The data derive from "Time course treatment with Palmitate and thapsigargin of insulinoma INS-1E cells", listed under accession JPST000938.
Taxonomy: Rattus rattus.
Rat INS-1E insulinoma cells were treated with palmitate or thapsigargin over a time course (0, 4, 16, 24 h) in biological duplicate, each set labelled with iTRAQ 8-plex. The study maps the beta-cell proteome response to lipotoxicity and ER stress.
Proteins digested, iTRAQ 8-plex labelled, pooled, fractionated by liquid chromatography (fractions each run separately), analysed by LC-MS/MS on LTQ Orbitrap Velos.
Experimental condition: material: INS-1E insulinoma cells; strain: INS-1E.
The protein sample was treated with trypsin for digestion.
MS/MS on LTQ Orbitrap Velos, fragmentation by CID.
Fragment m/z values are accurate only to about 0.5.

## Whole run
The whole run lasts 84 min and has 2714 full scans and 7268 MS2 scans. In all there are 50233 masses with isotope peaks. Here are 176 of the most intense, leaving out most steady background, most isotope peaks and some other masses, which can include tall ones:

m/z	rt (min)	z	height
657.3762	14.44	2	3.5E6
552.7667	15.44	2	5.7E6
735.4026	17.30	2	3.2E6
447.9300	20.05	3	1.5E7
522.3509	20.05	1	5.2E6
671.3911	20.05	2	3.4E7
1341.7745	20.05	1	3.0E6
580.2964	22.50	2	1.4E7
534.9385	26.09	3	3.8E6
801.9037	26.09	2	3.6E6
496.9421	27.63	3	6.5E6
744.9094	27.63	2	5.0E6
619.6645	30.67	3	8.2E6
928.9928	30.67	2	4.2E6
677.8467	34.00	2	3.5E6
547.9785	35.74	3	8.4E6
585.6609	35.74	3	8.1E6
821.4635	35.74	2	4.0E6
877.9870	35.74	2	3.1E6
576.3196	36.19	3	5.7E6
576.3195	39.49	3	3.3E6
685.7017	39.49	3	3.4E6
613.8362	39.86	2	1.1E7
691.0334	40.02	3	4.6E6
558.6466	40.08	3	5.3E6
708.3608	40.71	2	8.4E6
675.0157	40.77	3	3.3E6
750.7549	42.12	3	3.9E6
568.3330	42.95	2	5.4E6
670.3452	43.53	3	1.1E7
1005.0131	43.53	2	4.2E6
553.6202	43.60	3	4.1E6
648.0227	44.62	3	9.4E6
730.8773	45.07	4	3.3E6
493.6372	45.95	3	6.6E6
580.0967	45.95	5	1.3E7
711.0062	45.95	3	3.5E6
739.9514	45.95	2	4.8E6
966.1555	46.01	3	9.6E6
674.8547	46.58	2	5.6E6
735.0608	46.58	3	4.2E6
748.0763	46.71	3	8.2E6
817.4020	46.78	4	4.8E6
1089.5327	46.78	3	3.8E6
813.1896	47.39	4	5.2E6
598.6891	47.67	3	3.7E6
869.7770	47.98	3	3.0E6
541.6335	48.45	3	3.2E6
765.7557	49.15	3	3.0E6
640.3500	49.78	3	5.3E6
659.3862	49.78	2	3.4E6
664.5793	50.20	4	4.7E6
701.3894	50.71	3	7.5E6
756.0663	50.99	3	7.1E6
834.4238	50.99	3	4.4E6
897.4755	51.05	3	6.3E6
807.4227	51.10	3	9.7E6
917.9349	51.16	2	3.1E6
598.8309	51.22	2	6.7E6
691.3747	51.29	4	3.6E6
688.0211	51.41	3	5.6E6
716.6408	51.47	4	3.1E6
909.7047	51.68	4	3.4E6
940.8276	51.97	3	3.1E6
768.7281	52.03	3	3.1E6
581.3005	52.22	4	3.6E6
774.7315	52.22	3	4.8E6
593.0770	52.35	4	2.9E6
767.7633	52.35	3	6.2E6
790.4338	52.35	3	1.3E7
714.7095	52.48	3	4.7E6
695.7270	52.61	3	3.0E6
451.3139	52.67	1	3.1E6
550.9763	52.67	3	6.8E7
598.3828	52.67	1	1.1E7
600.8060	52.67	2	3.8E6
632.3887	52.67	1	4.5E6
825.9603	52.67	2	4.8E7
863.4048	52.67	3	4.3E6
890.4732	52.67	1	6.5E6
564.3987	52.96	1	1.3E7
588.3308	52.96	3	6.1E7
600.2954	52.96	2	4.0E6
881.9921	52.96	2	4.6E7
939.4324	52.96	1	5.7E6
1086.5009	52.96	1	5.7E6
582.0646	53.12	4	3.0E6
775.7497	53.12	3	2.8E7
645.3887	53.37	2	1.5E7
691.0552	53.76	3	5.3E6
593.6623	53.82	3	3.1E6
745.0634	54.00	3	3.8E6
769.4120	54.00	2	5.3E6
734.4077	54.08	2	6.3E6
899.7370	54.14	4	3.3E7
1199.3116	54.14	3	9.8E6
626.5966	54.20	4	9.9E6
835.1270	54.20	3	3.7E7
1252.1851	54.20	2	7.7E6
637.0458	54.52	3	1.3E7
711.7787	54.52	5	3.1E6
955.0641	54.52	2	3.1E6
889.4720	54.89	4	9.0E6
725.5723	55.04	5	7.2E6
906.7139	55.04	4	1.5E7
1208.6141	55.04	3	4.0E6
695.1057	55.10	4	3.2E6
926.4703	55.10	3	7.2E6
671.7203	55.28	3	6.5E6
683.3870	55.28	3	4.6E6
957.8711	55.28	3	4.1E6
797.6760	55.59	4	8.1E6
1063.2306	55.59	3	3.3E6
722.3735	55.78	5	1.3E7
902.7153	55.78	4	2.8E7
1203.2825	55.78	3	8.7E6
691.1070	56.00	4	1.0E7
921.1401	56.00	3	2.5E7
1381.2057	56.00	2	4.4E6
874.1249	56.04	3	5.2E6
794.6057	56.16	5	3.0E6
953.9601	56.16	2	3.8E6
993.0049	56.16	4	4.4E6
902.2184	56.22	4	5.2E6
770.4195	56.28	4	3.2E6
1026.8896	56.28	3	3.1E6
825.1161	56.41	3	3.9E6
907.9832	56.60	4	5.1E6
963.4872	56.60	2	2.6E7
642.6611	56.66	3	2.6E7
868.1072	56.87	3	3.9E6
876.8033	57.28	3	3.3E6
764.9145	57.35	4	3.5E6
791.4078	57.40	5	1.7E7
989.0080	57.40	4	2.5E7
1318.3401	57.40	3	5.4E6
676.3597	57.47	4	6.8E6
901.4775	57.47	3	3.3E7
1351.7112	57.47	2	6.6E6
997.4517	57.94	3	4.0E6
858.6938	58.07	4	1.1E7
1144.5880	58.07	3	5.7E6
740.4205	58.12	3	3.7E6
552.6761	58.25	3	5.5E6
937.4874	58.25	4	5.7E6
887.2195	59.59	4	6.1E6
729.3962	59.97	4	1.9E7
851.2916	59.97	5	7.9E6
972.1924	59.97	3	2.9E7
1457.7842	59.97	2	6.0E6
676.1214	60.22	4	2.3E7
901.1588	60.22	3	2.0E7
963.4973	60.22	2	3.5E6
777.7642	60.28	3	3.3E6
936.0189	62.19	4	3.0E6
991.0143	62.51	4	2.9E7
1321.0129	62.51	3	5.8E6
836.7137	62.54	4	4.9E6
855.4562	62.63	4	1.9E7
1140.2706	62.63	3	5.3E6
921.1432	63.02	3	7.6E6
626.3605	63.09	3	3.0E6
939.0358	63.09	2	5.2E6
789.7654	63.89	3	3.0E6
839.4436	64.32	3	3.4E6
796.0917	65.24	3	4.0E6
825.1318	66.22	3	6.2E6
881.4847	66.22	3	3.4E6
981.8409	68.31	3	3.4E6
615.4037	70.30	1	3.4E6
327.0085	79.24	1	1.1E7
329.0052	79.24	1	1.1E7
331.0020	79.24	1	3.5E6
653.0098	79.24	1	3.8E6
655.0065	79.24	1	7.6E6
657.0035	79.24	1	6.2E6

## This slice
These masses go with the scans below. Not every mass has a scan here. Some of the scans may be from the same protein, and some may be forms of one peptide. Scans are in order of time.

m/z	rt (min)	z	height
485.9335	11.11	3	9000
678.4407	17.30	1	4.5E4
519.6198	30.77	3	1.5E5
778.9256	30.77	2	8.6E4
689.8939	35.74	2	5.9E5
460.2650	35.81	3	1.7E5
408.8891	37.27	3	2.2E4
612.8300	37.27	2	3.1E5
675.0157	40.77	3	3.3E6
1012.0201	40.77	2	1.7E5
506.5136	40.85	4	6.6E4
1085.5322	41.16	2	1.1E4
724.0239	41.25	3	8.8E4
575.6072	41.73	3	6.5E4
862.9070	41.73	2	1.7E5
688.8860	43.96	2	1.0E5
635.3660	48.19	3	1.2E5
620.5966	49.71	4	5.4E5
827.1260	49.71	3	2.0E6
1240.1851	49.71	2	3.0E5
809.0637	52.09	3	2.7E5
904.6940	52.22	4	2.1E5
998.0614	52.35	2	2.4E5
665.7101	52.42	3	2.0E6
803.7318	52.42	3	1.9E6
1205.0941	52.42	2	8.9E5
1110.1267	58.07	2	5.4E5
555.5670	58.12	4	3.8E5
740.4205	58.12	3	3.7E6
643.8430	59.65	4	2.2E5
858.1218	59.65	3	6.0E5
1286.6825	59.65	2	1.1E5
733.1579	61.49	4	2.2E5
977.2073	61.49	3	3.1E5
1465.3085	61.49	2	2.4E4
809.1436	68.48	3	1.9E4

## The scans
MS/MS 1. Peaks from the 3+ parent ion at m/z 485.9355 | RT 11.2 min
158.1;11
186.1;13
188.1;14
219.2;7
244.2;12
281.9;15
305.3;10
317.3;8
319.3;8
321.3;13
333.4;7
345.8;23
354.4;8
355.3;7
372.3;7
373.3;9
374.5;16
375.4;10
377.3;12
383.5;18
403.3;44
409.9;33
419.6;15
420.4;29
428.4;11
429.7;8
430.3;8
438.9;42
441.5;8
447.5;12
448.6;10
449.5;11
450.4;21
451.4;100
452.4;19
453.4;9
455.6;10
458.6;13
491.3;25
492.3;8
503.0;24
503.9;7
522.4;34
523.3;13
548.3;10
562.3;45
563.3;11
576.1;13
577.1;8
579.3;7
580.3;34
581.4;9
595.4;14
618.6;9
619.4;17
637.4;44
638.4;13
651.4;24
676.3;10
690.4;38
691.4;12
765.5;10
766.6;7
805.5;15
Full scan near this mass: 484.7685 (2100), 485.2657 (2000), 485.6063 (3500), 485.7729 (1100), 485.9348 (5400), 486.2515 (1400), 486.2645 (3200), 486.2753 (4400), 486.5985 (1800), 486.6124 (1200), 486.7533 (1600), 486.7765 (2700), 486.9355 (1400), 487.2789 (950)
Candidate: (itraq8)-DQQEAEK(itraq8), 0.70; or (itraq8)-DQAEGAEK(itraq8), 0.15
Source protein: Cytoplasmic dynein 1 heavy chain 1 (Dync1h1, P38650, Rattus norvegicus), if the peptide is right
Peak labels (top candidate): 451.4 is y1, 403.3 is b4 2+, 438.9 is b5 2+, 580.3 is y2, 651.4 is y3, 452.4 is y1 M+1, 805.5 is b4, 548.3 is b2, 581.4 is y2 M+1

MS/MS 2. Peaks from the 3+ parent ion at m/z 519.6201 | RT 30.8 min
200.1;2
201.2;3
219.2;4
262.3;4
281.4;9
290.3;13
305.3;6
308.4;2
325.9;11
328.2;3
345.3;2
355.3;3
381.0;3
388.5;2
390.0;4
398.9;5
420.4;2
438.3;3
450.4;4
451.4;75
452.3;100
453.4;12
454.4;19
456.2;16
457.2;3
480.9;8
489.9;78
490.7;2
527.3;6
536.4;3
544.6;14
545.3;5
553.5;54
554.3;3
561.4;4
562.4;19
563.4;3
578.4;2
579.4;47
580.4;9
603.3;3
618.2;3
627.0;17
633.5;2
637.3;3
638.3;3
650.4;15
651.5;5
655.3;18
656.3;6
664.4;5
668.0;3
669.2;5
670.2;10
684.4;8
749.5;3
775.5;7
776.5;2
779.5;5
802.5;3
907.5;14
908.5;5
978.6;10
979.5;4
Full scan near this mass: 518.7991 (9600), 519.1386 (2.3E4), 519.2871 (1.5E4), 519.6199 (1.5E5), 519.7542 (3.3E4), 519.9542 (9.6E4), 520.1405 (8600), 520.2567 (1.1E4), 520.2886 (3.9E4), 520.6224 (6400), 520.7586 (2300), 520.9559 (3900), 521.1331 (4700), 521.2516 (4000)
Candidate: (itraq8)-FPDDQAQK(itraq8), 0.99
Source protein: Golgin subfamily A member 4 (Golga4, Q5U4E6, Rattus norvegicus)
Peak labels: 452.3 is b1, 489.9 is b6 2+, 451.4 is y1, 553.5 is y7 2+, 579.4 is y2, 562.4 is y2-NH3, 454.4 is b5 2+, 650.4 is y3, 907.5 is b5, 290.3 is y2 2+, 453.4 is b1 M+1, 325.9 is y3 2+, 978.6 is b6, 580.4 is y2 M+1, 480.9 is b6-H2O 2+, 908.5 is b5 M+1, 664.4 is b3, 779.5 is b4, 651.5 is y3 M+1, 561.4 is y2-H2O, 979.5 is b6 M+1, 563.4 is y2-NH3 M+1, 633.5 is y3-NH3

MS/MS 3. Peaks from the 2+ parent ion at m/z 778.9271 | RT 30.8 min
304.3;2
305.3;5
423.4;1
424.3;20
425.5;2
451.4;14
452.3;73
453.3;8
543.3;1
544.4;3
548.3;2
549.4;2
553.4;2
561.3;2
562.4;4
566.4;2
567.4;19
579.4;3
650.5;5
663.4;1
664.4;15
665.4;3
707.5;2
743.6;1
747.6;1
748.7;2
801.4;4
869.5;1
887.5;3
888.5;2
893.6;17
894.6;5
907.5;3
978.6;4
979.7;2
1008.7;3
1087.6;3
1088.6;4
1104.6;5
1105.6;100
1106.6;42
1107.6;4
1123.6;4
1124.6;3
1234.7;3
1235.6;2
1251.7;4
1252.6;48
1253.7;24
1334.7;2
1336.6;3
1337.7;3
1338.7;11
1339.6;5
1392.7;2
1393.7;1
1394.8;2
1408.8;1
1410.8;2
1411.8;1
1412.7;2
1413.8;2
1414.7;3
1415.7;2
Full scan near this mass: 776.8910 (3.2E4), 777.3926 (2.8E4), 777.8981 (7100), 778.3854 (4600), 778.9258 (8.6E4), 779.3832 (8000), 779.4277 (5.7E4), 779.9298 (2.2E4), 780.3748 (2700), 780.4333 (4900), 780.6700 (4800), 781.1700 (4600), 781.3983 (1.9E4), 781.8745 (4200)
The same neutral mass as scan 2, at another charge and at about the same time. Recurring here: that scan's b1, b3, b5, b6, y1, y2 and y3.
Candidate: (itraq8)-FPDDQAQK(itraq8), 0.99
Source protein: Golgin subfamily A member 4 (Golga4, Q5U4E6, Rattus norvegicus)
Peak labels: 1105.6 is y7, 452.3 is b1, 424.3 is a1, 893.6 is y5, 664.4 is b3, 451.4 is y1, 453.3 is b1 M+1, 894.6 is y5 M+1, 650.5 is y3, 562.4 is y2-NH3, 978.6 is b6, 1087.6 is y7-H2O, 665.4 is b3 M+1, 1008.7 is y6, 579.4 is y2, 544.4 is y7-H2O 2+, 907.5 is b5, 979.7 is b6 M+1

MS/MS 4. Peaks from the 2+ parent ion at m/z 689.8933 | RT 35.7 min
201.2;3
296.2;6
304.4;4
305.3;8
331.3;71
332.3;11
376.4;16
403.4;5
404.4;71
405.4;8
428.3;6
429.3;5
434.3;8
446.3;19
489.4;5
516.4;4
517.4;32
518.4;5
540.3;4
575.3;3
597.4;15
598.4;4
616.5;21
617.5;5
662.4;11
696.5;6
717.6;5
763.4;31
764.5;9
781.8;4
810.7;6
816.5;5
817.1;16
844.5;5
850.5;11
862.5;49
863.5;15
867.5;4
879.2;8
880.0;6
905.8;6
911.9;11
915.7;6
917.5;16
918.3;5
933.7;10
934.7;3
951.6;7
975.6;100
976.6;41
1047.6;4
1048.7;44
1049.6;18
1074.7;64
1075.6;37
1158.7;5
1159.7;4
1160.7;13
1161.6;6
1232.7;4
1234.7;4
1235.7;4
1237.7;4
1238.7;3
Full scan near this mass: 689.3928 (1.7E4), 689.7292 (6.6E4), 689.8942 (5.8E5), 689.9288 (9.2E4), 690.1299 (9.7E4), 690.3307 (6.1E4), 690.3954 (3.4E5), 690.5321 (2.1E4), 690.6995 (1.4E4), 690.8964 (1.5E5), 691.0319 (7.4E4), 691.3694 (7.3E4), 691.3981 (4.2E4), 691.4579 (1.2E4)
Candidate: (itraq8)-VIVTSEN(deam)GVR, 0.98
Source protein: Tubulin tyrosine ligase like 12 (Ttll12, D4A1Q9, Rattus norvegicus)
Peak labels: 975.6 is y9, 331.3 is y3, 404.4 is b1, 862.5 is y8, 1048.7 is b7, 976.6 is y9 M+1, 517.4 is b2, 763.4 is y7, 616.5 is b3, 446.3 is y4, 1049.6 is b7 M+1, 376.4 is a1, 863.5 is y8 M+1, 662.4 is y6, 933.7 is b6, 764.5 is y7 M+1, 405.4 is b1 M+1, 915.7 is b6-H2O, 428.3 is y4-H2O, 717.6 is b4, 617.5 is b3 M+1, 489.4 is a2, 518.4 is b2 M+1, 844.5 is y8-H2O, 575.3 is y5, 934.7 is b6 M+1

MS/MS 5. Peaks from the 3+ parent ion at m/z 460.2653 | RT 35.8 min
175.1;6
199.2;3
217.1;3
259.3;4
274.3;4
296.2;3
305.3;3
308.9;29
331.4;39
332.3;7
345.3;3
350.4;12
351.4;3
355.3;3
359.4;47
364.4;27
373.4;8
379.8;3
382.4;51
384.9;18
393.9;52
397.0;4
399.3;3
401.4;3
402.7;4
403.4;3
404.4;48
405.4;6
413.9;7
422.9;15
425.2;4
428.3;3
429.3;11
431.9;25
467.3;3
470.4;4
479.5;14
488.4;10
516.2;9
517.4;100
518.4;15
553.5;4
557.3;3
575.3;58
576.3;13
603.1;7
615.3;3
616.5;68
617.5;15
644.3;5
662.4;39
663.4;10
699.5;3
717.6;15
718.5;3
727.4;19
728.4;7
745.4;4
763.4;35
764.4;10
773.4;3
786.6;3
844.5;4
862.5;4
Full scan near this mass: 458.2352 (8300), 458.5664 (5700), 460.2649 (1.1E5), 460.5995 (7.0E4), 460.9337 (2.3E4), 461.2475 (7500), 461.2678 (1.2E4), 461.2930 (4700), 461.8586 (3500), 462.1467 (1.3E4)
The same neutral mass as scan 4, at another charge and at about the same time. Shared peaks include scan 4's b1, b2, b3, b4, y5, y6, y7 and y8.
Candidate: (itraq8)-VIVTSEN(deam)GVR, 0.95
Source protein: Tubulin tyrosine ligase like 12 (Ttll12, D4A1Q9, Rattus norvegicus)
Peak labels: 517.4 is b2, 616.5 is b3, 575.3 is y5, 393.9 is b5-H2O 2+, 382.4 is y7 2+, 404.4 is b1, 359.4 is b4 2+, 662.4 is y6, 331.4 is y3 or y6 2+, 763.4 is y7, 308.9 is b3 2+, 431.9 is y8 2+, 717.6 is b4, 422.9 is y8-H2O 2+, 617.5 is b3 M+1, 518.4 is b2 M+1, 479.5 is y9-H2O 2+, 576.3 is y5 M+1, 429.3 is y4-NH3, 764.4 is y7 M+1, 488.4 is y9 2+, 663.4 is y6 M+1, 373.4 is y7-H2O 2+, 405.4 is b1 M+1, 175.1 is y1, 644.3 is y6-H2O, 553.5 is b8 2+, 274.3 is y2, 745.4 is y7-H2O, 862.5 is y8, 844.5 is y8-H2O, 699.5 is b4-H2O, 718.5 is b4 M+1, 428.3 is y4-H2O, 467.3 is b6 2+, 786.6 is b5-H2O

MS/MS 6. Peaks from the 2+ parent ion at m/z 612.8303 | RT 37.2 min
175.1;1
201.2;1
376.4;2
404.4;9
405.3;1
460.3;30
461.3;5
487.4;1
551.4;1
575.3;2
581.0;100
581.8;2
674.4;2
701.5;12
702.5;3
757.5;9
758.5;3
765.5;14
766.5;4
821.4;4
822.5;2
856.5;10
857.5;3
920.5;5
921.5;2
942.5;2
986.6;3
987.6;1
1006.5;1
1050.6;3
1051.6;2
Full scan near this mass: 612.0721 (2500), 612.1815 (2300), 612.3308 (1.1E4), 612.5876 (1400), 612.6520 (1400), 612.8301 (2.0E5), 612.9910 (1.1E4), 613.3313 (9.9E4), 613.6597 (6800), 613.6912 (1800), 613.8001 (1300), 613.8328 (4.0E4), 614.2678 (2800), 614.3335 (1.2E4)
Candidate: (itraq8)-VM(ox)VDLGDR, 0.99
Source protein: Ral GTPase-activating protein subunit beta (Ralgapb, P86410, Rattus norvegicus)
Peak labels: 460.3 is y4, 765.5 is b4, 404.4 is b1, 461.3 is y4 M+1, 766.5 is b4 M+1, 821.4 is y7, 1050.6 is b7, 674.4 is y6, 376.4 is a1, 1051.6 is b7 M+1, 822.5 is y7 M+1, 175.1 is y1, 551.4 is b2, 405.3 is b1 M+1

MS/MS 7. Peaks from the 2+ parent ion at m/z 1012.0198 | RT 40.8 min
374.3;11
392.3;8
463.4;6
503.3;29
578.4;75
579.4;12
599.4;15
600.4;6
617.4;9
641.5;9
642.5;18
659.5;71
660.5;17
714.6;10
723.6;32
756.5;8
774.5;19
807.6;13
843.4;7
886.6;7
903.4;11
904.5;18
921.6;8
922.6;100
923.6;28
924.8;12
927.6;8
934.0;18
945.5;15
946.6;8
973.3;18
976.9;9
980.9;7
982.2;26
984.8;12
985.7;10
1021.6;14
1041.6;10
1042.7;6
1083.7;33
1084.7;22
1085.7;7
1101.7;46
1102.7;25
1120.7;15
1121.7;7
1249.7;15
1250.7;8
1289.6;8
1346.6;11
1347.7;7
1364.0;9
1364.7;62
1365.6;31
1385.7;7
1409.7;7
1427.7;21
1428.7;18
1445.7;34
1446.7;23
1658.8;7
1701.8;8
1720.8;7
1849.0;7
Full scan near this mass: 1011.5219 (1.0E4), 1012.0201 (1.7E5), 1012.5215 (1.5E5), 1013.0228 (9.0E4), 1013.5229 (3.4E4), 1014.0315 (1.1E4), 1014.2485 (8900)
Candidate: (itraq8)-SADTQDVVEDSLRQR, 0.99
Source protein: Thioredoxin-related transmembrane protein 4 (Tmx4, G3V912, Rattus norvegicus)
Peak labels: 922.6 is b6, 578.4 is b3, 659.5 is y5, 1364.7 is b10, 1101.7 is y9, 1445.7 is y12, 1083.7 is y9-H2O, 723.6 is y12 2+, 1365.6 is b10 M+1, 923.6 is b6 M+1, 1102.7 is y9 M+1, 1446.7 is y12 M+1, 1427.7 is y12-H2O, 774.5 is y6, 642.5 is y5-NH3, 904.5 is b6-H2O, 660.5 is y5 M+1, 1249.7 is b9, 1120.7 is b8, 1021.6 is b7, 807.6 is b5, 579.4 is b3 M+1, 903.4 is y7, 1346.6 is b10-H2O, 714.6 is y12-H2O 2+, 641.5 is y5-H2O, 1250.7 is b9 M+1, 756.5 is y6-H2O, 392.3 is b1, 1849.0 is b14, 886.6 is y7-NH3, 1121.7 is b8 M+1, 1720.8 is b13, 463.4 is b2

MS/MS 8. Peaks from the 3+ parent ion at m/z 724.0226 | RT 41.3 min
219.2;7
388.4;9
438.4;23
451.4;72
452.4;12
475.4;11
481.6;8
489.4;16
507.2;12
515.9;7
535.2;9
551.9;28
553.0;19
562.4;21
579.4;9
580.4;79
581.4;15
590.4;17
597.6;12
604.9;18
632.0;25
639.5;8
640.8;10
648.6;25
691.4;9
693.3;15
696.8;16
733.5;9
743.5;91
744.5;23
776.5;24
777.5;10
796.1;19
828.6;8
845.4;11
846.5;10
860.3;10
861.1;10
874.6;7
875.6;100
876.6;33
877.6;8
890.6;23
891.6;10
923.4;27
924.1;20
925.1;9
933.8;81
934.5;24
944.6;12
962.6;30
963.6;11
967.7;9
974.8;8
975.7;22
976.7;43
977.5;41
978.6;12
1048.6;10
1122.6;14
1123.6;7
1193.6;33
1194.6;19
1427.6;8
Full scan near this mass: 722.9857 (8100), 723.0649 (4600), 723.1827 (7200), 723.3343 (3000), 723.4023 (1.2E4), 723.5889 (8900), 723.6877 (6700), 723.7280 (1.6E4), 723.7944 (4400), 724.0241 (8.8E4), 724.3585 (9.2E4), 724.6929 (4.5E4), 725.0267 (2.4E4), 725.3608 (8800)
Candidate: (itraq8)-GLDEGVSC(cam)ASM(ox)YEK(itraq8), 0.99
Source protein: Polyamine-transporting ATPase 13A3 (Atp13a3, A6JRU6, Rattus norvegicus)
Peak labels: 875.6 is b6, 743.5 is y3, 580.4 is y2, 451.4 is y1, 977.5 is y5, 1193.6 is b9, 876.6 is b6 M+1, 962.6 is b7, 632.0 is b10-H2O 2+, 648.6 is y8 2+, 776.5 is b5, 744.5 is y3 M+1, 890.6 is y4, 1194.6 is b9 M+1, 796.1 is b12 2+, 604.9 is y7 2+, 590.4 is b3, 489.4 is y5 2+, 581.4 is y2 M+1, 1122.6 is b8, 944.6 is b7-H2O, 452.4 is y1 M+1, 978.6 is y5 M+1, 597.6 is b9 2+, 963.6 is b7 M+1, 475.4 is b2, 891.6 is y4 M+1, 1048.6 is y6, 860.3 is b13 2+, 640.8 is b10 2+, 777.5 is b5 M+1, 639.5 is y8-H2O 2+, 1427.6 is b11, 1123.6 is b8 M+1, 515.9 is y6-H2O 2+

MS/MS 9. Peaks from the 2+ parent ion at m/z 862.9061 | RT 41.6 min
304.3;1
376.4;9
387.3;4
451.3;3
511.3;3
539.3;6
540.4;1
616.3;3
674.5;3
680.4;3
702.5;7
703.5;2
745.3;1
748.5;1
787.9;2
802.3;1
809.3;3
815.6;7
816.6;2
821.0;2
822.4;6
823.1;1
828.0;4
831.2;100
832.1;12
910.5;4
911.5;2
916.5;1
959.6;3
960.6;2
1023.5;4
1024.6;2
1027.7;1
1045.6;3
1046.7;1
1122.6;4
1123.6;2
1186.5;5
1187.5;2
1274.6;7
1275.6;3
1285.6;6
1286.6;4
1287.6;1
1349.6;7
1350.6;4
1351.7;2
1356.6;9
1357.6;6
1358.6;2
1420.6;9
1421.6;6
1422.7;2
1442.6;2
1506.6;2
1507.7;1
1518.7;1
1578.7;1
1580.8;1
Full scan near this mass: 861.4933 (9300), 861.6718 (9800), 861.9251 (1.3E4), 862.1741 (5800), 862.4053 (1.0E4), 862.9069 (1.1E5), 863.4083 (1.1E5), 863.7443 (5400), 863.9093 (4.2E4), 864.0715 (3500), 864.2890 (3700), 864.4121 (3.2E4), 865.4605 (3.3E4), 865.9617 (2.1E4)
Candidate: (itraq8)-AYYLTENDM(ox)ER, 0.99
Source protein: Syndetin (Vps50, F1LSG8, Rattus norvegicus)
Peak labels: 376.4 is b1, 1349.6 is y10, 702.5 is b3, 1274.6 is b8, 815.6 is b4, 539.3 is b2, 1186.5 is y9, 910.5 is y7, 1350.6 is y10 M+1, 1023.5 is y8, 451.3 is y3, 680.4 is y5, 1045.6 is b6, 1275.6 is b8 M+1, 511.3 is a2, 809.3 is y6, 674.5 is a3, 1187.5 is y9 M+1, 703.5 is b3 M+1, 816.6 is b4 M+1, 1024.6 is y8 M+1, 911.5 is y7 M+1, 540.4 is b2 M+1, 304.3 is y2, 1046.7 is b6 M+1

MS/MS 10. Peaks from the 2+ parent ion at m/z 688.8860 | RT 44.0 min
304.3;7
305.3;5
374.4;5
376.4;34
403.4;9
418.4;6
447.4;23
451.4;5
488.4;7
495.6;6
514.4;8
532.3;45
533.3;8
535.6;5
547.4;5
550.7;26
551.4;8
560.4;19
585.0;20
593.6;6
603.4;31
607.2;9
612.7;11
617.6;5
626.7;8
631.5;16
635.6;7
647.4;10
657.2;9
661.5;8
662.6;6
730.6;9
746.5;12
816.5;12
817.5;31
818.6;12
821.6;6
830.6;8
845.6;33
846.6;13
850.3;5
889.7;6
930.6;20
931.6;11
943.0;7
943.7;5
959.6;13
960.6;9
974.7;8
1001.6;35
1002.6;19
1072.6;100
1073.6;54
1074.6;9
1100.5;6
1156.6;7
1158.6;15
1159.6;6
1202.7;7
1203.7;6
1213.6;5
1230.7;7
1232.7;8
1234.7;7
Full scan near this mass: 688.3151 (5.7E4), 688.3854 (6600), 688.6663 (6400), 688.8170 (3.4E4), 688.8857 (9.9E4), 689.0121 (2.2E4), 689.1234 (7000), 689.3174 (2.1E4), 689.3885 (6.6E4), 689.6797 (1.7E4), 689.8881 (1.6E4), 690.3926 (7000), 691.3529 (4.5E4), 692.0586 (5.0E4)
Candidate: (itraq8)-AALAVDEVER, 0.99
Source protein: Eukaryotic translation initiation factor 4 gamma 1 (Eif4g1, D3ZU13, Rattus norvegicus)
Peak labels: 532.3 is y4, 1001.6 is y9, 376.4 is b1, 845.6 is b6, 817.5 is y7, 447.4 is b2, 930.6 is y8, 560.4 is b3, 1002.6 is y9 M+1, 631.5 is b4, 846.6 is b6 M+1, 818.6 is y7 M+1, 746.5 is y6, 931.6 is y8 M+1, 647.4 is y5, 730.6 is b5, 403.4 is y3, 514.4 is y4-H2O, 974.7 is b7, 533.3 is y4 M+1, 304.3 is y2, 1202.7 is b9, 1203.7 is b9 M+1

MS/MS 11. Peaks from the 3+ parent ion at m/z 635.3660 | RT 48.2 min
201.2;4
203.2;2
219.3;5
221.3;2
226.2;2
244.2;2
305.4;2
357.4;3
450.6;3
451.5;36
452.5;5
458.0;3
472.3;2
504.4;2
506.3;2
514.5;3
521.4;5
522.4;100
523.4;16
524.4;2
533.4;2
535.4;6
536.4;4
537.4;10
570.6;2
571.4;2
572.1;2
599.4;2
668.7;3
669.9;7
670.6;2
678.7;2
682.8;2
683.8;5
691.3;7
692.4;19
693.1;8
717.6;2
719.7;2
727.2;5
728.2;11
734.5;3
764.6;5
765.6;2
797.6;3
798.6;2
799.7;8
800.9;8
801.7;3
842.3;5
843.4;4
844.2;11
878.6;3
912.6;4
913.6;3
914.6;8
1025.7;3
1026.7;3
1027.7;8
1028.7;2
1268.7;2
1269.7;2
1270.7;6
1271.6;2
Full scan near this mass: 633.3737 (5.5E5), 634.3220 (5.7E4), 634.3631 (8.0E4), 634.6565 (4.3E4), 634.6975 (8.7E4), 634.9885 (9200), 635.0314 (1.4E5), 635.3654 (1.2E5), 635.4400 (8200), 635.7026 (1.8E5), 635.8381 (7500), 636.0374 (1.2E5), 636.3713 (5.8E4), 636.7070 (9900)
Candidate: (itraq8)-M(ox)ALEFNRLASK(itraq8), 0.98
Source protein: TNFAIP3-interacting protein 1 (Tnip1, A6HEJ9, Rattus norvegicus)
Peak labels: 451.5 is y1, 727.2 is y10 2+, 521.4 is y2-NH3, 912.6 is b5, 878.6 is y5, 913.6 is b5 M+1, 1268.7 is y8, 570.6 is y7 2+

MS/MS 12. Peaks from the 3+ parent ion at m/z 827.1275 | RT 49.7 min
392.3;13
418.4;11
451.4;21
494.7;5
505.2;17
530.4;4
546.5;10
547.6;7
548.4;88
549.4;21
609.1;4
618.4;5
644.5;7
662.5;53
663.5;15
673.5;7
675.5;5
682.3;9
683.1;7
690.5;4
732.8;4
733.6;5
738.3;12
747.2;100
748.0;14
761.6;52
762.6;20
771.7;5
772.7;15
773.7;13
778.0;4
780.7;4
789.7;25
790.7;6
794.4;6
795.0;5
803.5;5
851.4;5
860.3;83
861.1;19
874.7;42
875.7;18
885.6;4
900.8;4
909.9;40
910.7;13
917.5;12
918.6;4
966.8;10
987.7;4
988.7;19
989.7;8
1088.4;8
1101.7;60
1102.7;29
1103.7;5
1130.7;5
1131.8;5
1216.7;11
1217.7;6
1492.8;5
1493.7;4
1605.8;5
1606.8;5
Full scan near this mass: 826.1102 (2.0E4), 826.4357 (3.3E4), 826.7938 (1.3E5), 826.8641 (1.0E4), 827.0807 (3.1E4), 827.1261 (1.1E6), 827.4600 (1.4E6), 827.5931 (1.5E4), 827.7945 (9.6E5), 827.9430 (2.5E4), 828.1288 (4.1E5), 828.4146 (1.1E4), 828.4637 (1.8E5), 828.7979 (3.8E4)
Candidate: (itraq8)-LQEQNAIDM(ox)EIIVNPK(itraq8), 0.99
Source protein: UTP--glucose-1-phosphate uridylyltransferase (Ugp2, A0A9K3Y8H8, Rattus norvegicus)
Peak labels: 747.2 is b10 2+, 548.4 is y2, 860.3 is b12 2+, 1101.7 is b7, 662.5 is y3, 761.6 is y4, 874.7 is y5, 909.9 is b13 2+, 1102.7 is b7 M+1, 549.4 is y2 M+1, 451.4 is y1, 762.6 is y4 M+1, 988.7 is b6, 875.7 is y5 M+1, 663.5 is y3 M+1, 917.5 is b5, 418.4 is b1, 1216.7 is b8, 966.8 is b14 2+, 546.5 is b2, 682.3 is b9 2+, 989.7 is b6 M+1, 673.5 is b9-H2O 2+, 644.5 is y3-H2O, 1217.7 is b8 M+1, 803.5 is b4, 1492.8 is b10, 675.5 is b3, 1606.8 is b11 M+1, 1605.8 is b11, 987.7 is y6, 530.4 is y2-H2O, 1493.7 is b10 M+1, 609.1 is b8 2+, 918.6 is b5 M+1

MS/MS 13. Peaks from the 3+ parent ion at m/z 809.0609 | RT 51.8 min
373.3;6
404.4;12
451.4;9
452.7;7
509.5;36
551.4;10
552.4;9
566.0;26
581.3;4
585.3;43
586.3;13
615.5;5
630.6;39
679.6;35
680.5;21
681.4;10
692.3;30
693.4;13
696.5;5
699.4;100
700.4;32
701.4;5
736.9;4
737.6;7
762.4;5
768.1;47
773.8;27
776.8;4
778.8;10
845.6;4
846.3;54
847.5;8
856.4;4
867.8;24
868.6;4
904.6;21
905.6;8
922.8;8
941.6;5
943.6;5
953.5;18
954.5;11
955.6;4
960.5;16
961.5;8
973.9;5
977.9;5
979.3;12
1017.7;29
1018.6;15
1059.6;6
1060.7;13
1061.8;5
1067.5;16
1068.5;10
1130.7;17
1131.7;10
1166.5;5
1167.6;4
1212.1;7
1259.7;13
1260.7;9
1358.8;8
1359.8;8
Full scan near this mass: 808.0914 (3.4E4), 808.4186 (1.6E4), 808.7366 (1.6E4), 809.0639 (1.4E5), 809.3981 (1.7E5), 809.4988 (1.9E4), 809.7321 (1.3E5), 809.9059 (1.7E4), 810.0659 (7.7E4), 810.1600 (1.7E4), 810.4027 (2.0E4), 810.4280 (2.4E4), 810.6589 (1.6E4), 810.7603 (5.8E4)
Candidate: (itraq8)-VM(ox)QPQILEVNFNP(ox)DC(cam)ER, 0.70
Source protein: Tubulin tyrosine ligase like 12 (Ttll12, D4A1Q9, Rattus norvegicus), if the peptide is right
Peak labels: 630.6 is b8 2+, 509.5 is b6 2+, 679.6 is b3 or b9 2+, 692.3 is y5, 1017.7 is b6, 566.0 is b7 2+, 867.8 is b12 2+, 904.6 is b5, 953.5 is y7, 1130.7 is b7, 1067.5 is y8, 1018.6 is b6 M+1, 1259.7 is b8, 693.4 is y5 M+1, 404.4 is b1, 954.5 is y7 M+1, 1068.5 is y8 M+1, 1131.7 is b7 M+1, 551.4 is b2, 1260.7 is b8 M+1, 1358.8 is b9, 905.6 is b5 M+1, 1359.8 is b9 M+1, 1166.5 is y9, 1167.6 is y9 M+1

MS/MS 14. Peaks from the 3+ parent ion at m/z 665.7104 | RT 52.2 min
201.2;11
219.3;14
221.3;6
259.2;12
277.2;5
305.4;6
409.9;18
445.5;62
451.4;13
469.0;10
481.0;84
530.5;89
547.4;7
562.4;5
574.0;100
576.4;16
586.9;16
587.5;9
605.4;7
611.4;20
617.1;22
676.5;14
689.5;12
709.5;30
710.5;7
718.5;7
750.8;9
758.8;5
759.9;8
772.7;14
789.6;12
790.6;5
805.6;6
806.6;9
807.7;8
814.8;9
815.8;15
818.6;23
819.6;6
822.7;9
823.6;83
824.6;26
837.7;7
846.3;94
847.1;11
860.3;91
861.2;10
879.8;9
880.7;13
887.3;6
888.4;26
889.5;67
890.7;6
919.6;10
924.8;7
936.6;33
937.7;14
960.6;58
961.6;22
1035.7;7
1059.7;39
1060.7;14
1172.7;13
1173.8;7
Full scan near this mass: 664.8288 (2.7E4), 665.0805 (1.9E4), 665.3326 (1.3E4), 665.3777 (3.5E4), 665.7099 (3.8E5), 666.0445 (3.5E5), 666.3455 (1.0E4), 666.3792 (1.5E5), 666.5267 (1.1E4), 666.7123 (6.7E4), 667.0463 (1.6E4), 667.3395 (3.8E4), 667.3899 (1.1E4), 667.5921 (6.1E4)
Candidate: (itraq8)-EAALEAAVLNK(itraq8)EE, 0.99
Source protein: Family with sequence similarity 120 member A (Fam120a, D4AB03, Rattus norvegicus)
Peak labels: 860.3 is b11 2+, 530.5 is b8 2+, 481.0 is b7 2+, 823.6 is y4, 889.5 is b6, 445.5 is b6 2+, 960.6 is b7, 1059.7 is b8, 936.6 is y5, 709.5 is y3, 824.6 is y4 M+1, 818.6 is b5, 961.6 is b7 M+1, 409.9 is b5 2+, 586.9 is b9 2+, 576.4 is b3, 1060.7 is b8 M+1, 937.7 is y5 M+1, 772.7 is y12-H2O 2+, 1172.7 is b9, 259.2 is y2-H2O, 689.5 is b4, 469.0 is y5 2+, 919.6 is y5-NH3, 806.6 is y4-NH3, 1035.7 is y6, 924.8 is b12 2+, 1173.8 is b9 M+1, 890.7 is b6 M+1, 805.6 is y4-H2O, 819.6 is b5 M+1, 277.2 is y2

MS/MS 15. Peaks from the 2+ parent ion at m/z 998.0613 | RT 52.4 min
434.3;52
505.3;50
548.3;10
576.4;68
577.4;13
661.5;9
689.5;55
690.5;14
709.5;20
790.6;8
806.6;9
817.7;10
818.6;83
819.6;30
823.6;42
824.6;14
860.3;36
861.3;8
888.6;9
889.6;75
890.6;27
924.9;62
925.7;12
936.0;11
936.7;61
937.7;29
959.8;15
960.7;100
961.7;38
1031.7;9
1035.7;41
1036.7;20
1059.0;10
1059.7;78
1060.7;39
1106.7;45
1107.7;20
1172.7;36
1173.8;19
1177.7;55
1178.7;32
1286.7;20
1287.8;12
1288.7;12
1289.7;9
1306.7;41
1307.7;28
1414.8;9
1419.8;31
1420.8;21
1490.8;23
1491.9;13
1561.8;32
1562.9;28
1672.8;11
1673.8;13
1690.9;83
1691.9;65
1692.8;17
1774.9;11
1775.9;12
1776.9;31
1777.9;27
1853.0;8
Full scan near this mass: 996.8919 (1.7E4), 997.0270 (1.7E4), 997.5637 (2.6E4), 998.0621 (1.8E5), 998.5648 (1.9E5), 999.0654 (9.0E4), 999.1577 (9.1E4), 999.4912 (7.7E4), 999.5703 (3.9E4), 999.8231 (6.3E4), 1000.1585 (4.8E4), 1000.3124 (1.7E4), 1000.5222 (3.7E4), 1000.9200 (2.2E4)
Same neutral mass as scan 14, in a different charge state and at about the same time. Shared peaks include scan 14's b7, b8, b9, b11 2+, y3, y4, y5 and y6.
Candidate: (itraq8)-EAALEAAVLNK(itraq8)EE, 0.99
Source protein: Family with sequence similarity 120 member A (Fam120a, D4AB03, Rattus norvegicus)
Peak labels: 960.7 is b7, 818.6 is b5, 1059.7 is b8, 889.6 is b6, 576.4 is b3, 936.7 is y5, 689.5 is b4, 1177.7 is y8, 434.3 is b1, 505.3 is b2, 1106.7 is y7, 823.6 is y4, 1035.7 is y6, 1306.7 is y9, 1060.7 is b8 M+1, 961.7 is b7 M+1, 860.3 is b11 2+, 1172.7 is b9, 1561.8 is y12, 1178.7 is y8 M+1, 1419.8 is y10, 819.6 is b5 M+1, 937.7 is y5 M+1, 1562.9 is y12 M+1, 1307.7 is y9 M+1, 890.6 is b6 M+1, 1490.8 is y11, 1420.8 is y10 M+1, 1107.7 is y7 M+1, 1286.7 is b10, 1036.7 is y6 M+1, 709.5 is y3, 1173.8 is b9 M+1, 824.6 is y4 M+1, 690.5 is b4 M+1, 577.4 is b3 M+1, 1491.9 is y11 M+1, 1288.7 is y9-H2O, 1287.8 is b10 M+1, 548.3 is a3, 806.6 is y4-NH3, 661.5 is a4, 1289.7 is y9-H2O M+1, 1031.7 is a8, 790.6 is a5

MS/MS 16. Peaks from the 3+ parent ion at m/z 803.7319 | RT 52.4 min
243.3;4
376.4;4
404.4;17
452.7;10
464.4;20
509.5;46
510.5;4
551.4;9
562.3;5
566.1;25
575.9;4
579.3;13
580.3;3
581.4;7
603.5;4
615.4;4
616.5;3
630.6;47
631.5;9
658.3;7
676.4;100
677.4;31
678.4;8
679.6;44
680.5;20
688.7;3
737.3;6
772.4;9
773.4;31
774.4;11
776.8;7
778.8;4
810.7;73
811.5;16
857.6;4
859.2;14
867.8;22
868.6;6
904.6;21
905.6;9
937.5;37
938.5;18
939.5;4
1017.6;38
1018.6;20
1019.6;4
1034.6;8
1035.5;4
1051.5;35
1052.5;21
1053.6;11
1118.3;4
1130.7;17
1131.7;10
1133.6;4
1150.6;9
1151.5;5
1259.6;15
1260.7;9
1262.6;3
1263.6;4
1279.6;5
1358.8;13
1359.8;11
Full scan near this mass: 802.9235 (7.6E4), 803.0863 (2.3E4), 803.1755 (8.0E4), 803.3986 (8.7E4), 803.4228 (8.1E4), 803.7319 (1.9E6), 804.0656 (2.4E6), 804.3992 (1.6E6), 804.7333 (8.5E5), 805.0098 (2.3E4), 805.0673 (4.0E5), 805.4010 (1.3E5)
Candidate: (itraq8)-VM(ox)QPQILEVNFNPDC(cam)ER, 0.99
Source protein: Tubulin tyrosine ligase like 12 (Ttll12, D4A1Q9, Rattus norvegicus)
Peak labels: 676.4 is y5, 810.7 is b11 2+, 630.6 is b8 2+, 509.5 is b6 2+, 679.6 is b3, 1017.6 is b6, 937.5 is y7, 1051.5 is y8, 677.4 is y5 M+1, 566.1 is b7 2+, 867.8 is b12 2+, 904.6 is b5, 1052.5 is y8 M+1, 680.5 is b3 M+1, 1018.6 is b6 M+1, 464.4 is y3, 938.5 is y7 M+1, 1130.7 is b7, 404.4 is b1, 1259.6 is b8, 1358.8 is b9, 579.3 is y4, 1359.8 is b9 M+1, 1131.7 is b7 M+1, 551.4 is b2, 1260.7 is b8 M+1, 1150.6 is y9, 772.4 is y6-H2O, 905.6 is b5 M+1, 658.3 is y5-H2O, 737.3 is b10 2+, 1151.5 is y9 M+1, 1279.6 is y10, 562.3 is y4-NH3, 1133.6 is y9-NH3, 575.9 is y9 2+, 1118.3 is b16 2+, 376.4 is a1, 1262.6 is y10-NH3, 580.3 is y4 M+1

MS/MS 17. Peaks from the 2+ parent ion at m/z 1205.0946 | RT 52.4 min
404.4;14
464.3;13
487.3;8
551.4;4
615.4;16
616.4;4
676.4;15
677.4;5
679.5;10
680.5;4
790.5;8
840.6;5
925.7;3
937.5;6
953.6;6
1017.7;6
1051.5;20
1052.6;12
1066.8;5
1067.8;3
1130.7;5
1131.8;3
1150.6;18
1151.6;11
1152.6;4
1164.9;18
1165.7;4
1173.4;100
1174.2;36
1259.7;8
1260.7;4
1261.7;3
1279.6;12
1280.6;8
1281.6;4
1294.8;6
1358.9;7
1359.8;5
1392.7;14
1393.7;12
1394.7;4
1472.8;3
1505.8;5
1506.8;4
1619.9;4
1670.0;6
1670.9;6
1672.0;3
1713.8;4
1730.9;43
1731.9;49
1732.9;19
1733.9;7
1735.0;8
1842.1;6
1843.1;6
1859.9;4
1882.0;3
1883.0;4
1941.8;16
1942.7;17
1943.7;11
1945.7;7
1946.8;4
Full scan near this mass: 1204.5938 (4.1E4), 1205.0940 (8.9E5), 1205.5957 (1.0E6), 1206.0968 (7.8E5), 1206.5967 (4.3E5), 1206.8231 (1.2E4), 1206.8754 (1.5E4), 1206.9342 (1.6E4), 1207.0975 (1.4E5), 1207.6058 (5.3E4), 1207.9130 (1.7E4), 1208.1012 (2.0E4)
Same neutral mass as scan 16, in a different charge state and at about the same time. Recurring here: that scan's b8, b9, y3, y5, y7, y8, y9 and y10.
Candidate: (itraq8)-VM(ox)QPQILEVNFNPDC(cam)ER, 0.99
Source protein: Tubulin tyrosine ligase like 12 (Ttll12, D4A1Q9, Rattus norvegicus)
Peak labels: 1731.9 is y14 M+1, 1730.9 is y14, 1051.5 is y8, 1150.6 is y9, 676.4 is y5, 404.4 is b1, 1392.7 is y11, 464.3 is y3, 1393.7 is y11 M+1, 1279.6 is y10, 1052.6 is y8 M+1, 1151.6 is y9 M+1, 679.5 is b3, 1259.7 is b8, 790.5 is y6, 1280.6 is y10 M+1, 1358.9 is b9, 1017.7 is b6, 937.5 is y7, 677.4 is y5 M+1, 1505.8 is y12, 1359.8 is b9 M+1, 1130.7 is b7, 1260.7 is b8 M+1, 551.4 is b2, 1619.9 is b11, 1713.8 is y14-NH3, 1506.8 is y12 M+1, 680.5 is b3 M+1, 1131.8 is b7 M+1, 1472.8 is b10

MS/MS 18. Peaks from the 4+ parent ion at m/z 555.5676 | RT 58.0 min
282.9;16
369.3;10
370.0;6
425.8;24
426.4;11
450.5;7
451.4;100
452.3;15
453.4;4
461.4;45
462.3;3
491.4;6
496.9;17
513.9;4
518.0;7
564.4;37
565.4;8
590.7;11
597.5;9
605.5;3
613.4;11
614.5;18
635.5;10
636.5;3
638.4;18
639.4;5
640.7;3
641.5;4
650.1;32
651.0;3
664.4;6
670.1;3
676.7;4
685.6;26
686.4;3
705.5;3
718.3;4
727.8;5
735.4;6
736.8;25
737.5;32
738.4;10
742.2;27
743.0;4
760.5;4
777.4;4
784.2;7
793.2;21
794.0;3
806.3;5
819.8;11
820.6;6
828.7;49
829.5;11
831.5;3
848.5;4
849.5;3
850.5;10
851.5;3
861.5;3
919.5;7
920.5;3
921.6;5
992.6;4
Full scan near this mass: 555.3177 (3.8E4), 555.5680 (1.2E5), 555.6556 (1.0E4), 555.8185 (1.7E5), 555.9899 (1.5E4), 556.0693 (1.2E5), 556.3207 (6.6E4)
Candidate: (itraq8)-ADFVLAANSYDLAIK(itraq8), 0.99
Source protein: Peptidyl-prolyl cis-trans isomerase FKBP8 (Fkbp8, Q3B7U9, Rattus norvegicus)
Peak labels: 451.4 is y1, 828.7 is b13 2+, 461.4 is b6 2+, 564.4 is y2, 737.5 is b4, 650.1 is y9 2+, 742.2 is y11 2+, 685.6 is y10 2+, 736.8 is b11 2+, 425.8 is b5 2+, 793.2 is b12 2+, 638.4 is b3, 614.5 is y8 2+, 496.9 is b7 2+, 282.9 is y2 2+, 452.3 is y1 M+1, 369.3 is b4 2+, 850.5 is b5, 635.5 is y3, 738.4 is b4 M+1, 597.5 is b9 2+, 565.4 is y2 M+1, 491.4 is b2, 639.4 is b3 M+1, 921.6 is b6, 992.6 is b7, 851.5 is b5 M+1, 636.5 is y3 M+1

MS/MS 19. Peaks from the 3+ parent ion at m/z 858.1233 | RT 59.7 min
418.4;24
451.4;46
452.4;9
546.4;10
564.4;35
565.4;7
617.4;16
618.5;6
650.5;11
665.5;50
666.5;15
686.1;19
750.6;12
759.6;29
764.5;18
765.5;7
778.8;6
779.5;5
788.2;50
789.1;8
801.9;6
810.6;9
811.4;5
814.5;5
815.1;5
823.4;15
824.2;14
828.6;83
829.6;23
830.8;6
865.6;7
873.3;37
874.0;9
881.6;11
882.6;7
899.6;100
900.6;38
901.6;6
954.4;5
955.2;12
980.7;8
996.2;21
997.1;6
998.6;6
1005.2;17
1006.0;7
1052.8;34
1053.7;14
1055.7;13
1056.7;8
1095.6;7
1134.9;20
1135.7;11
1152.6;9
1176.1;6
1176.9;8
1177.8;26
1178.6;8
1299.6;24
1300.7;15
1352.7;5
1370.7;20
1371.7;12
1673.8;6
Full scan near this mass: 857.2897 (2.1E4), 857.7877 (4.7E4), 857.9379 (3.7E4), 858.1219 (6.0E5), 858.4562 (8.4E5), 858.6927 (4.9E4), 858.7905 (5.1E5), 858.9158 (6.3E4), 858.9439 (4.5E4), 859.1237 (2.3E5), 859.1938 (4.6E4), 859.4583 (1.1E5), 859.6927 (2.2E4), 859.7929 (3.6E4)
Candidate: (itraq8)-IGAAFTDDGFAM(ox)GVAYTLK(itraq8), 0.99
Source protein: WASH complex subunit 4 (Washc4, A0ABK0LHS6, Rattus norvegicus)
Peak labels: 899.6 is y5, 828.6 is y4, 665.5 is y3, 788.2 is b13 2+, 451.4 is y1, 900.6 is y5 M+1, 873.3 is b15 2+, 564.4 is y2, 1052.8 is b18-H2O 2+, 759.6 is b12 2+, 418.4 is b1, 1299.6 is b10, 829.6 is y4 M+1, 996.2 is b17-H2O 2+, 1370.7 is b11, 686.1 is b11 2+, 764.5 is b5, 1005.2 is b17 2+ or y16-H2O 2+, 617.4 is b4, 1300.7 is b10 M+1, 666.5 is y3 M+1, 1055.7 is y7, 750.6 is b12-H2O 2+, 1371.7 is b11 M+1, 881.6 is y5-H2O, 650.5 is b10 2+, 546.4 is b3, 1152.6 is b9, 452.4 is y1 M+1, 810.6 is y4-H2O, 1056.7 is y7 M+1, 865.6 is b6, 1095.6 is b8, 565.4 is y2 M+1, 765.5 is b5 M+1, 998.6 is y6, 618.5 is b4 M+1, 1673.8 is b14, 1352.7 is b11-H2O, 954.4 is b16 2+, 811.4 is y4-H2O M+1

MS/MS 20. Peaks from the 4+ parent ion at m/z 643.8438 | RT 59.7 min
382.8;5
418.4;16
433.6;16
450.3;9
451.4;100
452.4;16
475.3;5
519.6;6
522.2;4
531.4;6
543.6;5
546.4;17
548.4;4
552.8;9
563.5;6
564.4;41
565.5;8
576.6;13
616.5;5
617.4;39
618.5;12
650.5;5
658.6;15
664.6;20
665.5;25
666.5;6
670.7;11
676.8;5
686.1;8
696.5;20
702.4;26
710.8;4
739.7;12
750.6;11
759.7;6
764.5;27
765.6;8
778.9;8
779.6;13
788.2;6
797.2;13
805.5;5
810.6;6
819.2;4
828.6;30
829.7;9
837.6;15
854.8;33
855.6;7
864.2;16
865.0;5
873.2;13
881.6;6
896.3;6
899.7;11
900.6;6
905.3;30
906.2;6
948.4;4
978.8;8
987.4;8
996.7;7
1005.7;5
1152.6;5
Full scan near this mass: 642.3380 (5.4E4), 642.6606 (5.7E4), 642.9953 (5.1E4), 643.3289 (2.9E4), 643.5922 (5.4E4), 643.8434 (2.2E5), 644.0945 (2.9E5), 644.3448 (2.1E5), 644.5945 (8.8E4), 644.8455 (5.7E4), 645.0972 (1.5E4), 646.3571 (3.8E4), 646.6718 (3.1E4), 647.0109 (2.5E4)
The same neutral mass as scan 19, in a different charge state and at about the same time. The peaks in common include scan 19's b10 2+, b11 2+, b15 2+, y1, y2, y3, y4 and y5.
Candidate: (itraq8)-IGAAFTDDGFAM(ox)GVAYTLK(itraq8), 0.99
Source protein: WASH complex subunit 4 (Washc4, A0ABK0LHS6, Rattus norvegicus)
Peak labels: 451.4 is y1, 564.4 is y2, 617.4 is b4, 854.8 is y13 2+, 828.6 is y4, 905.3 is y14 2+, 764.5 is b5, 665.5 is y3, 546.4 is b3, 864.2 is b15-H2O 2+, 418.4 is b1, 452.4 is y1 M+1, 837.6 is b14 2+ or a6, 873.2 is b15 2+, 797.2 is y12 2+, 739.7 is y11 2+, 618.5 is b4 M+1, 899.7 is y5, 750.6 is b12-H2O 2+, 829.7 is y4 M+1, 450.3 is y5 2+, 565.5 is y2 M+1, 765.6 is b5 M+1, 778.9 is b13-H2O 2+, 978.8 is y15 2+, 686.1 is b11 2+, 666.5 is y3 M+1, 810.6 is y4-H2O, 881.6 is y5-H2O, 900.6 is y5 M+1, 650.5 is b10 2+, 1152.6 is b9, 475.3 is b2

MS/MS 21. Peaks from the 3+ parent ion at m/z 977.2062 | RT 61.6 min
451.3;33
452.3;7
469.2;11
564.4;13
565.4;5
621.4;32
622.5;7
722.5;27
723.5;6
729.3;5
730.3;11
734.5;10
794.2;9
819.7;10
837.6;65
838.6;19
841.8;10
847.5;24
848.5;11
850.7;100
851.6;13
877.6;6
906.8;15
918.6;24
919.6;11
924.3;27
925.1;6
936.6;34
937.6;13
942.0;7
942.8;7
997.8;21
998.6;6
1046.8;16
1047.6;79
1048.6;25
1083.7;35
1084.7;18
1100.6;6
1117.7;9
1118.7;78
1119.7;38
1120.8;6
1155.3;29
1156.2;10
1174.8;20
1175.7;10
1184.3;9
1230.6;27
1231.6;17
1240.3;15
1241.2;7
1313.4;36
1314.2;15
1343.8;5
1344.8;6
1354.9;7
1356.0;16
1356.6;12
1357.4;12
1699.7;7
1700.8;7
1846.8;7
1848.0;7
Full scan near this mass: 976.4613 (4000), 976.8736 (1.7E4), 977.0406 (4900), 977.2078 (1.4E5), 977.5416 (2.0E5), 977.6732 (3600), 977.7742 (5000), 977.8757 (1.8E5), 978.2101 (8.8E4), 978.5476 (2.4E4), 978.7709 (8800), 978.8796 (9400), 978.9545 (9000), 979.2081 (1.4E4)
Candidate: (itraq8)-TTGGLLAEAPNEQLFFVDTGLK(itraq8), 0.99
Source protein: Ribosome biogenesis protein NOP53 (Nop53, Q6QLN3, Rattus norvegicus)
Peak labels: 850.7 is b14 2+, 1047.6 is b8, 1118.7 is b9, 837.6 is y5, 1119.7 is b9 M+1, 1083.7 is y7, 936.6 is y6, 451.3 is y1, 621.4 is y3, 1155.3 is y18 2+ or b19 2+, 722.5 is y4, 1230.6 is y8, 924.3 is b15 2+, 1048.6 is b8 M+1, 847.5 is b6, 918.6 is b7, 997.8 is b16 2+ or y15-H2O 2+, 1174.8 is b20-H2O 2+ or y19-H2O 2+, 838.6 is y5 M+1, 1084.7 is y7 M+1, 1231.6 is y8 M+1, 1240.3 is b21 2+, 906.8 is y13 2+, 937.6 is y6 M+1, 564.4 is y2 or b3, 730.3 is b12 2+, 919.6 is b7 M+1, 848.5 is b6 M+1, 734.5 is b5, 841.8 is b14-H2O 2+, 794.2 is b13 2+, 452.3 is y1 M+1, 622.5 is y3 M+1, 942.0 is y14 2+, 723.5 is y4 M+1, 1100.6 is b9-H2O, 1344.8 is y9 M+1, 1343.8 is y9

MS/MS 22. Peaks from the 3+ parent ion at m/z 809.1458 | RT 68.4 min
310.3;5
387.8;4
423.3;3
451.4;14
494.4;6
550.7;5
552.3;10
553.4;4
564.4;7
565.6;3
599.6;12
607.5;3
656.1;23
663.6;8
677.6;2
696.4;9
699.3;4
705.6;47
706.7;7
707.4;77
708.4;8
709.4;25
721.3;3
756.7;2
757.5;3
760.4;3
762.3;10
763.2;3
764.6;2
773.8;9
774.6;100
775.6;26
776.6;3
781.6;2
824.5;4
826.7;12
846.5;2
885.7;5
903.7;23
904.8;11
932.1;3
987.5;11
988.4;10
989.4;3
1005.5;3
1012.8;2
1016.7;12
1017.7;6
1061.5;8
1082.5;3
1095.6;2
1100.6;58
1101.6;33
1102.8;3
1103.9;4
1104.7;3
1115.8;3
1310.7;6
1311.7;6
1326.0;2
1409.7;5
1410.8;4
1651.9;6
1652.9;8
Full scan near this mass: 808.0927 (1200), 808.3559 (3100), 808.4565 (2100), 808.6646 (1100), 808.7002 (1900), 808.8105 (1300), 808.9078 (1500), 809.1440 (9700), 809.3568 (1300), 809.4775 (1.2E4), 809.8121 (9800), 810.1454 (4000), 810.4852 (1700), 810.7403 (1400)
Candidate: (itraq8)-DFEQYLPLVIEPLIK(itraq8), 0.99
Source protein: Ran-binding protein 6 (Ranbp6, D4A634, Rattus norvegicus)
Peak labels: 774.6 is y4, 1100.6 is b6, 705.6 is b9 2+, 1101.6 is b6 M+1, 775.6 is y4 M+1, 656.1 is b8 2+, 903.7 is y5, 451.4 is y1, 826.7 is b11 2+, 1016.7 is y6, 599.6 is b7 2+, 987.5 is b5, 904.8 is y5 M+1, 762.3 is b10 2+, 696.4 is b3, 663.6 is y9 2+, 1652.9 is b11 M+1, 564.4 is y2, 1310.7 is b8, 1651.9 is b11, 1311.7 is b8 M+1, 1017.7 is y6 M+1, 885.7 is y5-H2O, 1409.7 is b9, 824.5 is b4, 1410.8 is b9 M+1, 387.8 is y4 2+, 565.6 is y2 M+1, 1115.8 is y7, 757.5 is y4-NH3, 756.7 is y4-H2O, 1326.0 is y9, 677.6 is y3

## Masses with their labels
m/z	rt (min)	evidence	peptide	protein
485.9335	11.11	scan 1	(itraq8)-DQQEAEK(itraq8) (uncertain)	Dync1h1, if the peptide is right
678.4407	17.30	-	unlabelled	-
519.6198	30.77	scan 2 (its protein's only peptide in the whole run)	(itraq8)-FPDDQAQK(itraq8)	Golga4 (rests on one peptide)
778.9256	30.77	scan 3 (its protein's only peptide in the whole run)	(itraq8)-FPDDQAQK(itraq8)	Golga4 (rests on one peptide)
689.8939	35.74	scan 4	(itraq8)-VIVTSEN(deam)GVR	Ttll12
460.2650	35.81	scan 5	(itraq8)-VIVTSEN(deam)GVR	Ttll12
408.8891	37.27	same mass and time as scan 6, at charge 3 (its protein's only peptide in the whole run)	(itraq8)-VM(ox)VDLGDR	Ralgapb (rests on one peptide)
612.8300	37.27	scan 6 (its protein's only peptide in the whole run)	(itraq8)-VM(ox)VDLGDR	Ralgapb (rests on one peptide)
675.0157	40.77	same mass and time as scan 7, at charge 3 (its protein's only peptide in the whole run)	(itraq8)-SADTQDVVEDSLRQR	Tmx4 (rests on one peptide)
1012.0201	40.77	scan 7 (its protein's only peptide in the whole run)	(itraq8)-SADTQDVVEDSLRQR	Tmx4 (rests on one peptide)
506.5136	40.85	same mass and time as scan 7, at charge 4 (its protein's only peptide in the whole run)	(itraq8)-SADTQDVVEDSLRQR	Tmx4 (rests on one peptide)
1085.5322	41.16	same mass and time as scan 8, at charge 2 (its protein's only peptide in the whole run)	(itraq8)-GLDEGVSC(cam)ASM(ox)YEK(itraq8)	Atp13a3 (rests on one peptide)
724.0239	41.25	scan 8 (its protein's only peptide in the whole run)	(itraq8)-GLDEGVSC(cam)ASM(ox)YEK(itraq8)	Atp13a3 (rests on one peptide)
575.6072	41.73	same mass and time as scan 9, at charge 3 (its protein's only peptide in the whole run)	(itraq8)-AYYLTENDM(ox)ER	Vps50 (rests on one peptide)
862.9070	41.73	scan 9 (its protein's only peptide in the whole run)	(itraq8)-AYYLTENDM(ox)ER	Vps50 (rests on one peptide)
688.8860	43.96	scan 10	(itraq8)-AALAVDEVER	Eif4g1
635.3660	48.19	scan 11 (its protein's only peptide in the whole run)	(itraq8)-M(ox)ALEFNRLASK(itraq8)	Tnip1 (rests on one peptide)
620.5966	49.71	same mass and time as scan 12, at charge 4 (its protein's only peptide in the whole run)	(itraq8)-LQEQNAIDM(ox)EIIVNPK(itraq8)	Ugp2 (rests on one peptide)
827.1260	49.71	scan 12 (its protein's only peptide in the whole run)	(itraq8)-LQEQNAIDM(ox)EIIVNPK(itraq8)	Ugp2 (rests on one peptide)
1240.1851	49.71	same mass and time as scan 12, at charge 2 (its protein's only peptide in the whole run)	(itraq8)-LQEQNAIDM(ox)EIIVNPK(itraq8)	Ugp2 (rests on one peptide)
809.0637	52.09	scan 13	(itraq8)-VM(ox)QPQILEVNFNP(ox)DC(cam)ER (uncertain)	Ttll12, if the peptide is right
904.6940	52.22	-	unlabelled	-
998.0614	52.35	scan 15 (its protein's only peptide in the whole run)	(itraq8)-EAALEAAVLNK(itraq8)EE	Fam120a (rests on one peptide)
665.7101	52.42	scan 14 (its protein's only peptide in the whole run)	(itraq8)-EAALEAAVLNK(itraq8)EE	Fam120a (rests on one peptide)
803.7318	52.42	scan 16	(itraq8)-VM(ox)QPQILEVNFNPDC(cam)ER	Ttll12
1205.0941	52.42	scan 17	(itraq8)-VM(ox)QPQILEVNFNPDC(cam)ER	Ttll12
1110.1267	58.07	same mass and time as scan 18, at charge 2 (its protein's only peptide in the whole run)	(itraq8)-ADFVLAANSYDLAIK(itraq8)	Fkbp8 (rests on one peptide)
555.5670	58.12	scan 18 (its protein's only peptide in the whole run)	(itraq8)-ADFVLAANSYDLAIK(itraq8)	Fkbp8 (rests on one peptide)
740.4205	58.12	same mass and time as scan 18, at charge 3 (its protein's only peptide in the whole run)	(itraq8)-ADFVLAANSYDLAIK(itraq8)	Fkbp8 (rests on one peptide)
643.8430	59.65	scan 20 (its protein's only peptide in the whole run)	(itraq8)-IGAAFTDDGFAM(ox)GVAYTLK(itraq8)	Washc4 (rests on one peptide)
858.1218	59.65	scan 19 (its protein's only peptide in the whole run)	(itraq8)-IGAAFTDDGFAM(ox)GVAYTLK(itraq8)	Washc4 (rests on one peptide)
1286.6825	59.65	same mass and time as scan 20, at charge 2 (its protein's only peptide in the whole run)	(itraq8)-IGAAFTDDGFAM(ox)GVAYTLK(itraq8)	Washc4 (rests on one peptide)
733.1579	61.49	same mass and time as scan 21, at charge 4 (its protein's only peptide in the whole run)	(itraq8)-TTGGLLAEAPNEQLFFVDTGLK(itraq8)	Nop53 (rests on one peptide)
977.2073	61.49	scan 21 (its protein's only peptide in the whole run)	(itraq8)-TTGGLLAEAPNEQLFFVDTGLK(itraq8)	Nop53 (rests on one peptide)
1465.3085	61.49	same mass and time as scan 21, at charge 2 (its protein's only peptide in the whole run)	(itraq8)-TTGGLLAEAPNEQLFFVDTGLK(itraq8)	Nop53 (rests on one peptide)
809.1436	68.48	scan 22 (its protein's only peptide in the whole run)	(itraq8)-DFEQYLPLVIEPLIK(itraq8)	Ranbp6 (rests on one peptide)

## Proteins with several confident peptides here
- Scans 4, 5, 16 and 17: 2 peptides of Tubulin tyrosine ligase like 12 (Ttll12, D4A1Q9, Rattus norvegicus). These scans cover residues 145-154 and 642-658 of its 688 residues. Scan 13 may belong here too.